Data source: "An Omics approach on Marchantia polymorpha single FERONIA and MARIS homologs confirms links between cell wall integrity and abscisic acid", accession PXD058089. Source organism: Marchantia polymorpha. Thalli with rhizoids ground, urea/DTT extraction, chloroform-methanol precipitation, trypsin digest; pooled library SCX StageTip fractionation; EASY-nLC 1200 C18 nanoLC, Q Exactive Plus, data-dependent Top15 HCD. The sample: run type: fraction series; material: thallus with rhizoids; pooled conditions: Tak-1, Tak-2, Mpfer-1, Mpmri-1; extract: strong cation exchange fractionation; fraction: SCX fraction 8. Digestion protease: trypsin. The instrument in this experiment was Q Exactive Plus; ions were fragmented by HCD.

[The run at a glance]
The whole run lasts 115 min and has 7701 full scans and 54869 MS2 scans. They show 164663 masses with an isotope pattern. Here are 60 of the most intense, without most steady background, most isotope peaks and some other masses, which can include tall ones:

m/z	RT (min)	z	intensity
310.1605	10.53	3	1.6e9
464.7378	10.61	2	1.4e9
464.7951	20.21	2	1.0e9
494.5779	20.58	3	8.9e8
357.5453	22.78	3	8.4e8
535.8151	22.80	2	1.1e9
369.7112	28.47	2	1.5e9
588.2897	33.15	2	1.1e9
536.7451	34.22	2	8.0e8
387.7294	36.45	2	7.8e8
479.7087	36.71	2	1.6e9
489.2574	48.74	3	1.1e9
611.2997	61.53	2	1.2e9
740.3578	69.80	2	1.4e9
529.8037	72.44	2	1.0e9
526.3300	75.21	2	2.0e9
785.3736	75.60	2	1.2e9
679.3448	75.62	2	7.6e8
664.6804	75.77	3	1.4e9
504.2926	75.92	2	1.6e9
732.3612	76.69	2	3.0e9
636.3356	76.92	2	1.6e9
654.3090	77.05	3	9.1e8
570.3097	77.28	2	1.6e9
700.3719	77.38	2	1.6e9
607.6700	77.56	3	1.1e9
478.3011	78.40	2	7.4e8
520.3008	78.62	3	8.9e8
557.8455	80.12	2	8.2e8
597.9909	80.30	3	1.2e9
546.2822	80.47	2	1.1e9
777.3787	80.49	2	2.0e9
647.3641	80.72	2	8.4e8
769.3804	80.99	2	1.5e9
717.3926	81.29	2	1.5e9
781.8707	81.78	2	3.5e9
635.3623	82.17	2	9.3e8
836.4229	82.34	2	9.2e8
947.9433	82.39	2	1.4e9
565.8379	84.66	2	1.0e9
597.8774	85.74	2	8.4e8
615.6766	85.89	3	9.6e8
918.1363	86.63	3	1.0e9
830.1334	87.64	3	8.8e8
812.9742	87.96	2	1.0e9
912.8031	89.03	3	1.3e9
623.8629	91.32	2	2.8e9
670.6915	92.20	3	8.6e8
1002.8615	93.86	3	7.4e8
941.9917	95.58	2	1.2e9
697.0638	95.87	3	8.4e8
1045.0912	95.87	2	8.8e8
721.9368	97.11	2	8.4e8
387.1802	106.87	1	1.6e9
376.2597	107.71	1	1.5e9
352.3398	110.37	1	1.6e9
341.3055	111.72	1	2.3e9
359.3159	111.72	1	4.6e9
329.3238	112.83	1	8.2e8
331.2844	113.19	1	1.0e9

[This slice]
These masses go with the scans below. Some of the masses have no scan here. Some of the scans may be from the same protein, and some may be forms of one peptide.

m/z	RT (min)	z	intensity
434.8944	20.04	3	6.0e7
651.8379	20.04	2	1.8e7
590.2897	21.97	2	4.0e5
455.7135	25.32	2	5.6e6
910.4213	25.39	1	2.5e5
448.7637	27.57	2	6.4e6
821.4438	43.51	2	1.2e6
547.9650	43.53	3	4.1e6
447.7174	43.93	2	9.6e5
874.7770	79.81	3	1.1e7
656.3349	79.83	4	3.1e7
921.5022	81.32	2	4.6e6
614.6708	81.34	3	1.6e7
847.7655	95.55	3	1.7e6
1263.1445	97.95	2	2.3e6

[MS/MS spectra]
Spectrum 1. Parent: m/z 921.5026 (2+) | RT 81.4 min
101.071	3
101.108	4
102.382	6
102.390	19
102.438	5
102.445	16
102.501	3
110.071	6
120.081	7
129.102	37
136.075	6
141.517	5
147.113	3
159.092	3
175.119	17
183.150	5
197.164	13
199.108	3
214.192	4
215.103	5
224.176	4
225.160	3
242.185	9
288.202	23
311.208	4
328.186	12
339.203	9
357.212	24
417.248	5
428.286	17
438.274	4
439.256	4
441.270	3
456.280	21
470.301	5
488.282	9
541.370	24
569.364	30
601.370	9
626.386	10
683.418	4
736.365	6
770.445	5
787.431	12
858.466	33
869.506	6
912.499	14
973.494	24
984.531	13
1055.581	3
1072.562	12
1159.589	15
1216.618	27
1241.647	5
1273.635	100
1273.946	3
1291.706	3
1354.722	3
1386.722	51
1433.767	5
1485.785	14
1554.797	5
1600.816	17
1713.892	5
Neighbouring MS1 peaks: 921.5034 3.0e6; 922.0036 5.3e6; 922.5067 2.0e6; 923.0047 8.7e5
Sequence: KLDVLGGSVDAGEIAELR, almost certain, 99%
Peak identities:
101.11 → a1
175.12 → y1
214.19 → a2
215.10 → int DV
224.18 → b2-H2O
225.16 → b2-NH3
242.19 → b2
288.20 → y2
328.19 → int LDV
339.20 → b3-H2O
357.21 → b3
417.25 → y3
428.29 → a4
438.27 → b4-H2O
439.26 → b4-NH3
441.27 → int LDVL
456.28 → b4
488.28 → y4
541.37 → a5
569.36 → b5
601.37 → y5
626.39 → b6
770.45 → b8
787.43 → y7
858.47 → y8
869.51 → b9
912.50 → prec-H2O^2
973.49 → y9
984.53 → b10
1055.58 → b11
1072.56 → y10
1159.59 → y11
1216.62 → y12
1241.65 → b13
1273.64 → y13
1354.72 → b14
1386.72 → y14
1485.79 → y15
1554.80 → b16
1600.82 → y16
1713.89 → y17

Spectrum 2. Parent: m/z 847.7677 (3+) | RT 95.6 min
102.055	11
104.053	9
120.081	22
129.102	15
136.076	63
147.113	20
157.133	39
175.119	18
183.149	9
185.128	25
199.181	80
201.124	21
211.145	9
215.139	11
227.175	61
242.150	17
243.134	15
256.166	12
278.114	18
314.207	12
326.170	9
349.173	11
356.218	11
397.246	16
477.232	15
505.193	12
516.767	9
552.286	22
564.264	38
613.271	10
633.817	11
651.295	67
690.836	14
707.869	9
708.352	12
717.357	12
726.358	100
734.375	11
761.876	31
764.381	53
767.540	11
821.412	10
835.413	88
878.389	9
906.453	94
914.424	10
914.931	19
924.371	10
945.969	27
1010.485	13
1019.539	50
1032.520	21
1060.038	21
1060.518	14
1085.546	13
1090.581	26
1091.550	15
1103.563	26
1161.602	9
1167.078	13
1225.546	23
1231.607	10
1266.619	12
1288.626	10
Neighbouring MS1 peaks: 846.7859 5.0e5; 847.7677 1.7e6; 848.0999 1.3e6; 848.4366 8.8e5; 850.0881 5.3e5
Sequence: IISTLDEM[Oxidation]LAYNAALAALSSQSDK, almost certain, 99%
Peak identities:
102.06 → Imm-E
104.05 → Imm-M
129.10 → y1-H2O
136.08 → Imm-Y
147.11 → y1
157.13 → int LA-CO
185.13 → int LA
199.18 → a2
201.12 → int IS
215.14 → int TL
227.18 → b2
256.17 → int AAL
278.11 → int YN
314.21 → b3
349.17 → y3
397.25 → b4-H2O
477.23 → y4
564.26 → y5
651.30 → y6
764.38 → y7
835.41 → y8
906.45 → y9
1019.54 → y10
1032.52 → b9
1085.55 → b10-H2O
1090.58 → y11
1103.56 → b10
1161.60 → y12
1266.62 → b11

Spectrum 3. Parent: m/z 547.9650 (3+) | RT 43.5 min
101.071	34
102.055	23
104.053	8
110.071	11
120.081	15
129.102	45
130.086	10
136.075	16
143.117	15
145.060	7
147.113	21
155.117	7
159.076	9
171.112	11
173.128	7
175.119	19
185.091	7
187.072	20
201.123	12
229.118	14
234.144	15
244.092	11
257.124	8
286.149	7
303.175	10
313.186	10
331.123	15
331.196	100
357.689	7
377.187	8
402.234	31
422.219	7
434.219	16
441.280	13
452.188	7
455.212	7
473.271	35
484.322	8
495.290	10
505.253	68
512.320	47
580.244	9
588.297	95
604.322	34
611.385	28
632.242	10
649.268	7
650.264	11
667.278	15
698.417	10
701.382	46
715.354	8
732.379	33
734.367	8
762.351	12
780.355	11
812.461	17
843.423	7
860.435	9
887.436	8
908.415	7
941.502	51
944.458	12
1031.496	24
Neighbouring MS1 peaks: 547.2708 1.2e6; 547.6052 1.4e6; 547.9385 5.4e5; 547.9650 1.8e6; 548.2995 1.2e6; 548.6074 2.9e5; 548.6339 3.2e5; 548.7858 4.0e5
Sequence: KLAQAVSGGELDAAPSK, almost certain, 99%
Peak identities:
101.07 → Imm-Q
102.06 → Imm-E
129.10 → y1-H2O
130.09 → y1-NH3
143.12 → int AV-CO
145.06 → int SG
147.11 → y1
159.08 → int GE-CO
171.11 → int AV
185.09 → int PS
187.07 → int GE
201.12 → int LD-CO
229.12 → int LD
234.14 → y2
244.09 → int GGE
313.19 → y3-H2O
331.12 → int SGGE
331.20 → y3
402.23 → y4
441.28 → b4
473.27 → y5
484.32 → a5
495.29 → b5-NH3
512.32 → b5
588.30 → y6
611.39 → b6
698.42 → b7
701.38 → y7
812.46 → b9
887.44 → y9
941.50 → b10
944.46 → y10
1031.50 → y11

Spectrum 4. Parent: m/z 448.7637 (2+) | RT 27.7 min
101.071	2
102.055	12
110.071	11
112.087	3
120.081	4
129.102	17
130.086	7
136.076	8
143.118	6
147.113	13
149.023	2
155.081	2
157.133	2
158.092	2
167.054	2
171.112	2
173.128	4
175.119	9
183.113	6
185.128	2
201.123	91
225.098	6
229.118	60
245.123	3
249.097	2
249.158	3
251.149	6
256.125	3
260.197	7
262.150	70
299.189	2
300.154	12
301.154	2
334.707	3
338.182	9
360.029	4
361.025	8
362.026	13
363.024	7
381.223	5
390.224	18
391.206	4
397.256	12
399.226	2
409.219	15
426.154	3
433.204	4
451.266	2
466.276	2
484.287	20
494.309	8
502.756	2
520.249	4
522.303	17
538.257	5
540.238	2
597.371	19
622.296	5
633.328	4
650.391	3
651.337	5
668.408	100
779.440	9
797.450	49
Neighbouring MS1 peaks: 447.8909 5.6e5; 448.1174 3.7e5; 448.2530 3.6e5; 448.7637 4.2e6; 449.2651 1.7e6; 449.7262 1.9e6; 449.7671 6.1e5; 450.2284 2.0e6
Sequence: VEALSHLK, almost certain, 99%
Peak identities:
102.06 → Imm-E
110.07 → Imm-H
129.10 → y1-H2O
130.09 → y1-NH3
147.11 → y1
157.13 → int AL-CO
185.13 → int AL
201.12 → a2
225.10 → int SH
229.12 → b2
251.15 → int HL
260.20 → y2
299.19 → y5^2
300.15 → b3
334.71 → y6^2
338.18 → int LSH
390.22 → y7-H2O^2
397.26 → y3
399.23 → y7^2
409.22 → int ALSH
451.27 → int LSHL
466.28 → y4-H2O
484.29 → y4
597.37 → y5
650.39 → y6-H2O
668.41 → y6
779.44 → y7-H2O
797.45 → y7

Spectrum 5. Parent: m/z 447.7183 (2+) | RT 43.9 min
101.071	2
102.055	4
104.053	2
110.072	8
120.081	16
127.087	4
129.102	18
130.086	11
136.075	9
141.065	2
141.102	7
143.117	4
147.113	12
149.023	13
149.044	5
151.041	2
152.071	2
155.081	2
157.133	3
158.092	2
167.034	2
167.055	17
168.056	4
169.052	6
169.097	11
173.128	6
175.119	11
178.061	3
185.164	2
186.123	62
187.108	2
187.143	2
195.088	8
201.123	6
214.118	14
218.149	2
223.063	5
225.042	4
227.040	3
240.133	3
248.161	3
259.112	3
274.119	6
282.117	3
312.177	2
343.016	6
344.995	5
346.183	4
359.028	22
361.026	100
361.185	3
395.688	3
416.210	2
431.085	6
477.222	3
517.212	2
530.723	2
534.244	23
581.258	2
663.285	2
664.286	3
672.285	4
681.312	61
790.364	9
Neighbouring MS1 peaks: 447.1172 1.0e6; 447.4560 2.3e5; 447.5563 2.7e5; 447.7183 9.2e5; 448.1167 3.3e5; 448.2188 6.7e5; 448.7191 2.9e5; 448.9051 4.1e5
Sequence: NVFGMGNR, highly likely, 95%
Peak identities:
104.05 → Imm-M
120.08 → Imm-F
158.09 → y1-NH3
175.12 → y1
186.12 → a2
214.12 → b2
259.11 → y5-NH3^2
346.18 → y3
361.19 → b3
477.22 → y4
517.21 → y5-NH3
534.24 → y5
664.29 → y6-NH3
681.31 → y6

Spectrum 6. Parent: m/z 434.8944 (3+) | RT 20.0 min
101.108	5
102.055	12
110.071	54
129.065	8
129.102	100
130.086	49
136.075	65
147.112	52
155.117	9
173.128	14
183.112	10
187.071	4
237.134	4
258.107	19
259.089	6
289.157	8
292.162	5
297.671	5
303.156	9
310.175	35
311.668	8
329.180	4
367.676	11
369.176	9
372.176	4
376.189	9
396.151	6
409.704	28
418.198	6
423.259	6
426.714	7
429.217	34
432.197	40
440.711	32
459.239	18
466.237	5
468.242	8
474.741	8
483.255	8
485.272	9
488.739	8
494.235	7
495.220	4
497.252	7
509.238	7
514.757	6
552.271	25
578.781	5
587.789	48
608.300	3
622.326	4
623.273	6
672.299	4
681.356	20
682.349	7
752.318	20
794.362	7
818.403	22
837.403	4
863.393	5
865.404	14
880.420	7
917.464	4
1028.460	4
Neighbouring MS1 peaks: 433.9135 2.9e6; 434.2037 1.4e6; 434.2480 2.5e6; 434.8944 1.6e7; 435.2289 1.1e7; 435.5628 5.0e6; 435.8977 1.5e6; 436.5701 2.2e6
Sequence: KAGEVHEEIYK, almost certain, 99%
Peak identities:
101.11 → a1
102.06 → Imm-E
110.07 → Imm-H
129.07 → int AG
129.10 → y1-H2O
130.09 → y1-NH3
136.08 → Imm-Y
147.11 → y1
183.11 → b2-NH3
187.07 → int GE
237.13 → int VH
258.11 → int AGE
292.16 → y2-H2O
303.16 → b6-NH3^2
310.18 → y2
311.67 → b6^2
367.68 → b7-NH3^2
369.18 → b4-NH3
372.18 → int EEI
376.19 → b7^2
396.15 → int HEE
409.70 → y6^2
423.26 → y3
429.22 → prec-NH3^3
432.20 → b8-NH3^2
440.71 → b8^2
459.24 → y7^2
468.24 → b5-NH3
485.27 → b5
488.74 → b9-NH3^2
495.22 → int EVHE
497.25 → b9^2
509.24 → int HEEI
514.76 → y8-H2O^2
552.27 → y9^2
578.78 → b10^2
587.79 → y10^2
622.33 → b6
818.40 → y6
863.39 → b8-NH3
880.42 → b8
917.46 → y7

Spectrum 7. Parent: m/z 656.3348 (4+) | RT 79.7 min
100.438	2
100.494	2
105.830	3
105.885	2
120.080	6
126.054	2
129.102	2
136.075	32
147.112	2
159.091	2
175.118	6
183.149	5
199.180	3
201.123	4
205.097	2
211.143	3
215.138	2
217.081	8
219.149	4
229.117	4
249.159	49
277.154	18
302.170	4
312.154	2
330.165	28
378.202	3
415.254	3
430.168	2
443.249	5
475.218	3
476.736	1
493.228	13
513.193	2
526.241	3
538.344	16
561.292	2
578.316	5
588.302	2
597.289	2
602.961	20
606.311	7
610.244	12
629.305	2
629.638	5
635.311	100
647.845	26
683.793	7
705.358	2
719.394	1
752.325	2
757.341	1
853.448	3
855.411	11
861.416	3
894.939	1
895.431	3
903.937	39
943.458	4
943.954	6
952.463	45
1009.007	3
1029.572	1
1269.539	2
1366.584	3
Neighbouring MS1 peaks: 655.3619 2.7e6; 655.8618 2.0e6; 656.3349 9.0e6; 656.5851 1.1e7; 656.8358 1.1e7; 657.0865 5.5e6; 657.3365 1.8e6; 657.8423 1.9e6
Sequence: YITDIIPPGNEDLRGDEADHIIR, almost certain, 99%
Peak identities:
136.08 → Imm-Y
175.12 → y1
183.15 → int IP-CO
201.12 → int DI-CO
211.14 → int IP
215.14 → int IT
217.08 → int TD
229.12 → int DI
249.16 → a2
277.15 → b2
312.15 → int ITD-H2O
330.17 → int ITD
378.20 → b3
443.25 → int ITDI
475.22 → b4-H2O
493.23 → b4
513.19 → int PGNED
538.34 → y4
578.32 → a5
588.30 → b5-H2O
602.96 → y16^3
606.31 → b5
610.24 → int PPGNED
635.31 → y17^3
647.85 → y11^2
705.36 → y12^2
719.39 → b6
853.45 → y7
855.41 → y15^2
894.94 → y16-H2O^2
895.43 → y16-NH3^2
903.94 → y16^2
943.46 → y17-H2O^2
943.95 → y17-NH3^2
952.46 → y17^2
1009.01 → y18^2

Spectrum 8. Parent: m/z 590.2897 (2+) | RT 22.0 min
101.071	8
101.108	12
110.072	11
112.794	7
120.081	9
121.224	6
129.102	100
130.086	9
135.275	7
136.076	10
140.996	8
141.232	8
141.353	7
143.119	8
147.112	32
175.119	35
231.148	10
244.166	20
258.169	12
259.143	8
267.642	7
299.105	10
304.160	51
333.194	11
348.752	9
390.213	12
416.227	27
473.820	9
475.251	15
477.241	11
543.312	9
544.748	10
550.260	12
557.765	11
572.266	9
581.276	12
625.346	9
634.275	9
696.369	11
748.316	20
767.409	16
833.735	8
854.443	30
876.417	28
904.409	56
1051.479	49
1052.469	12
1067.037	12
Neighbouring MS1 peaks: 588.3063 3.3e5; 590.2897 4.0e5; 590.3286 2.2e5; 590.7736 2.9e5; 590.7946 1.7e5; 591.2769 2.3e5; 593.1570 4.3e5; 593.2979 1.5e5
Sequence: KFGVNTNDER, almost certain, 99%
Peak identities:
101.11 → a1
120.08 → Imm-F
175.12 → y1
259.14 → b2-NH3
304.16 → y2
333.19 → b3
581.28 → prec-H2O^2
634.28 → y5
748.32 → y6
876.42 → b8
904.41 → y8
1051.48 → y9

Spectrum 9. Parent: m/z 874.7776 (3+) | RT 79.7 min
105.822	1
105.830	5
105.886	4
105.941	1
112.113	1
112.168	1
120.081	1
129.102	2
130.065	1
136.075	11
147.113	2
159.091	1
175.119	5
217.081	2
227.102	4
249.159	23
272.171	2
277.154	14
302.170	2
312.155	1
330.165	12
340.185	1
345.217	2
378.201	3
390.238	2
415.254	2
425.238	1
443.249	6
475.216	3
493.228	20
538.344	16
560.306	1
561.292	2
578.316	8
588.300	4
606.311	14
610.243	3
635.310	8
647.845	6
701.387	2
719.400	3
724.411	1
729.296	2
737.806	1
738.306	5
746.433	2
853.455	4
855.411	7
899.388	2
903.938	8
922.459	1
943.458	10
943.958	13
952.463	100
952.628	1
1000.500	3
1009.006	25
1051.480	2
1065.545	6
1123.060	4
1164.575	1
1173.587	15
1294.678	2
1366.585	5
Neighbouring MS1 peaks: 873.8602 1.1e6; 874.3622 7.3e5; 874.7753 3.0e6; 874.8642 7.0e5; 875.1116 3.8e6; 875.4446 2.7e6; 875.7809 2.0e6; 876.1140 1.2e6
Same neutral mass as scan 7, at another charge and at about the same time. The peaks in common include scan 7's y1, y4, y7, y11^2, y15^2, y16^2, y17^2 and y18^2.
Sequence: YITDIIPPGNEDLRGDEADHIIR, almost certain, 99%
Peak identities:
136.08 → Imm-Y
175.12 → y1
217.08 → int TD
249.16 → a2
277.15 → b2
312.16 → int ITD-H2O
330.17 → int ITD
378.20 → b3
443.25 → int ITDI
475.22 → b4-H2O
493.23 → b4
538.34 → y4
578.32 → a5
588.30 → b5-H2O
606.31 → b5
610.24 → int PPGNED
647.85 → y11^2
701.39 → b6-H2O
719.40 → b6
724.41 → y6
853.46 → y7
855.41 → y15^2
903.94 → y16^2
943.46 → y17-H2O^2
943.96 → y17-NH3^2
952.46 → y17^2
1000.50 → y18-NH3^2
1009.01 → y18^2
1065.55 → y19^2
1123.06 → y20^2
1164.58 → y10-NH3
1173.59 → y21^2
1294.68 → y11

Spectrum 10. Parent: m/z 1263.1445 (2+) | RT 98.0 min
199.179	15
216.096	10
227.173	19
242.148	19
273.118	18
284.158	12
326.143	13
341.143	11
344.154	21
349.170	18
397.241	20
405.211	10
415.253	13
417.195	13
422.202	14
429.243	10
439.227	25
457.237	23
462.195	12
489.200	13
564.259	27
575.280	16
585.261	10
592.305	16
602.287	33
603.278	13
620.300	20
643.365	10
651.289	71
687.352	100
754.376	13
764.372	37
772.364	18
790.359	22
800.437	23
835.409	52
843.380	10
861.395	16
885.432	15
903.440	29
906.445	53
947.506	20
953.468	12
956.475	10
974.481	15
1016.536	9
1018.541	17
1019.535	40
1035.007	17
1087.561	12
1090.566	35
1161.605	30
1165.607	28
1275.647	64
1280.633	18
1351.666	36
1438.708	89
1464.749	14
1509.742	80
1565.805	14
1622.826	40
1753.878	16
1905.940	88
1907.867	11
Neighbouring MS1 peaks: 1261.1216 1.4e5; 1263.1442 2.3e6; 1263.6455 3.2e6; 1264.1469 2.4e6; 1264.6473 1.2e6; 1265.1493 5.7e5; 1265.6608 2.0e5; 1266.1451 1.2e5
Compared with scan 2, this peptide measures about 16.01 Da lighter. Recurring here: scan 2's y5, y6, y7, y8, y9, y10, y11 and y12. Shifted by that mass: that scan's b9 to 1016.54, b10 to 1087.56.
Sequence: IISTLDEMLAYNAALAALSSQSDK, almost certain, 99%
Peak identities:
199.18 → a2
216.10 → int SQ
227.17 → b2
349.17 → y3
397.24 → b4-H2O
415.25 → b4
417.20 → int STLD
489.20 → int LDEM
564.26 → y5
643.37 → b6
651.29 → y6
764.37 → y7
835.41 → y8
885.43 → b8-H2O
903.44 → b8
906.45 → y9
1016.54 → b9
1019.54 → y10
1087.56 → b10
1090.57 → y11
1161.61 → y12
1275.65 → y13
1438.71 → y14
1509.74 → y15
1622.83 → y16
1753.88 → y17

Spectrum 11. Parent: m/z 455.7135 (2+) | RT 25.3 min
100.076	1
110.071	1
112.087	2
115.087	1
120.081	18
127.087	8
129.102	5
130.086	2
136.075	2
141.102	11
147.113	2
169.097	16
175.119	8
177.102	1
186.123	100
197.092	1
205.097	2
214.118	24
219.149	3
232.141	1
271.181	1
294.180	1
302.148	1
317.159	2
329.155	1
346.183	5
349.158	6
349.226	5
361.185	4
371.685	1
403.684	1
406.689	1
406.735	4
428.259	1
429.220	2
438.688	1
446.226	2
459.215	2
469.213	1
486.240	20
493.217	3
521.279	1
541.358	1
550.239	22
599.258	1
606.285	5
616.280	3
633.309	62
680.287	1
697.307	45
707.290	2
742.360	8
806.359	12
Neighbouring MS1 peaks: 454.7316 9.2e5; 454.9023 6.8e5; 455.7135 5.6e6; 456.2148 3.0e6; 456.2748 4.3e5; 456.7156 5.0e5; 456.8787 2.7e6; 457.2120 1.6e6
Relative to scan 5, the neutral mass is about 15.99 Da heavier. Shared peaks include that scan's b2, b3, y1 and y3. Moved by the same mass: scan 5's y4 to 493.22, y5 to 550.24, y6 to 697.31.
Sequence: NVFGM[Oxidation]GNR, almost certain, 99%
Peak identities:
112.09 → Imm-R-NH3
120.08 → Imm-F
175.12 → y1
177.10 → int FG-CO
186.12 → a2
197.09 → b2-NH3
205.10 → int FG
214.12 → b2
317.16 → y6-CH4SO^2
329.16 → y3-NH3
346.18 → y3
349.16 → y6^2
361.19 → b3
429.22 → y4-CH4SO
486.24 → y5-CH4SO
493.22 → y4
550.24 → y5
633.31 → y6-CH4SO
680.29 → y6-NH3
697.31 → y6

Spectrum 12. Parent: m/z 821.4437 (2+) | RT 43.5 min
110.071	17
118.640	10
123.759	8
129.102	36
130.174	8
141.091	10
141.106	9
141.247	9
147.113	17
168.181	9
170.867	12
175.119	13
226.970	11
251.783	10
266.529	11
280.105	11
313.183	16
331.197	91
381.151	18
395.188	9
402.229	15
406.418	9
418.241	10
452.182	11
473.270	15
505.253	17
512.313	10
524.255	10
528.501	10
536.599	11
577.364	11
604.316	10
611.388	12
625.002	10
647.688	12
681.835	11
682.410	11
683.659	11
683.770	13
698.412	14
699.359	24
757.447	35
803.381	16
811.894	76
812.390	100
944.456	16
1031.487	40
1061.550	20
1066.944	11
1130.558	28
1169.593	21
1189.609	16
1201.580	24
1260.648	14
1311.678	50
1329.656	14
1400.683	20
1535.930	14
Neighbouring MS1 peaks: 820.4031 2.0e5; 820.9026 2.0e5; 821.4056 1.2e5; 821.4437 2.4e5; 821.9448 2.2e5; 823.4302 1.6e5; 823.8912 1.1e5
The same neutral mass as scan 3, in a different charge state and at about the same time. Shared peaks include that scan's b6, b7, y1, y3, y4, y5, y10 and y11.
Sequence: KLAQAVSGGELDAAPSK, almost certain, 99%
Peak identities:
129.10 → y1-H2O
147.11 → y1
313.18 → y3-H2O
331.20 → y3
402.23 → y4
473.27 → y5
512.31 → b5
611.39 → b6
698.41 → b7
944.46 → y10
1031.49 → y11
1130.56 → y12
1169.59 → b12
1201.58 → y13
1311.68 → b14
1329.66 → y14
1400.68 → y15
Probable second peptide in the scan: QDHAQSLQQVAMQR (2+), giving y1 175.12, b3 381.15, b4 452.18, y4 505.25, y5 604.32

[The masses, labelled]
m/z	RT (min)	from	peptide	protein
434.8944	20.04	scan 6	KAGEVHEEIYK	Uncharacterized protein (A0A176VYW6)
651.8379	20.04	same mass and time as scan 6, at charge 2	KAGEVHEEIYK	Uncharacterized protein (A0A176VYW6)
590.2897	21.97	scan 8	KFGVNTNDER	Uncharacterized protein (A0A176VYW6)
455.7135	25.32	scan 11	NVFGM[Oxidation]GNR	Uncharacterized protein (A0A176VYW6)
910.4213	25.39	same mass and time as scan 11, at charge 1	NVFGM[Oxidation]GNR	Uncharacterized protein (A0A176VYW6)
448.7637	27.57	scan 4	VEALSHLK	Uncharacterized protein (A0A176VYW6)
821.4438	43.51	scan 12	KLAQAVSGGELDAAPSK	Uncharacterized protein (A0A176VYW6)
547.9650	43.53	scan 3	KLAQAVSGGELDAAPSK	Uncharacterized protein (A0A176VYW6)
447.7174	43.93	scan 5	NVFGMGNR	Uncharacterized protein (A0A176VYW6)
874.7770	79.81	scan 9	YITDIIPPGNEDLRGDEADHIIR	Uncharacterized protein (A0A176VYW6)
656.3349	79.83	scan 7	YITDIIPPGNEDLRGDEADHIIR	Uncharacterized protein (A0A176VYW6)
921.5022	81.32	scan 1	KLDVLGGSVDAGEIAELR	Uncharacterized protein (A0A176VYW6)
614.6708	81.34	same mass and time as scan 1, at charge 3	KLDVLGGSVDAGEIAELR	Uncharacterized protein (A0A176VYW6)
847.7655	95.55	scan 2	IISTLDEM[Oxidation]LAYNAALAALSSQSDK	Uncharacterized protein (A0A176VYW6)
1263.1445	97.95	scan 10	IISTLDEMLAYNAALAALSSQSDK	Uncharacterized protein (A0A176VYW6)

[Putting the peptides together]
- Scans 1, 2, 3, 4, 5, 6, 7, 8, 9, 10, 11 and 12: 8 peptides of Uncharacterized protein (AXG93_1712s1150, A0A176VYW6). These scans cover residues 184-193, 205-227, 317-334, 382-405, 453-468, 485-501 and 518-528 of its 1023 residues.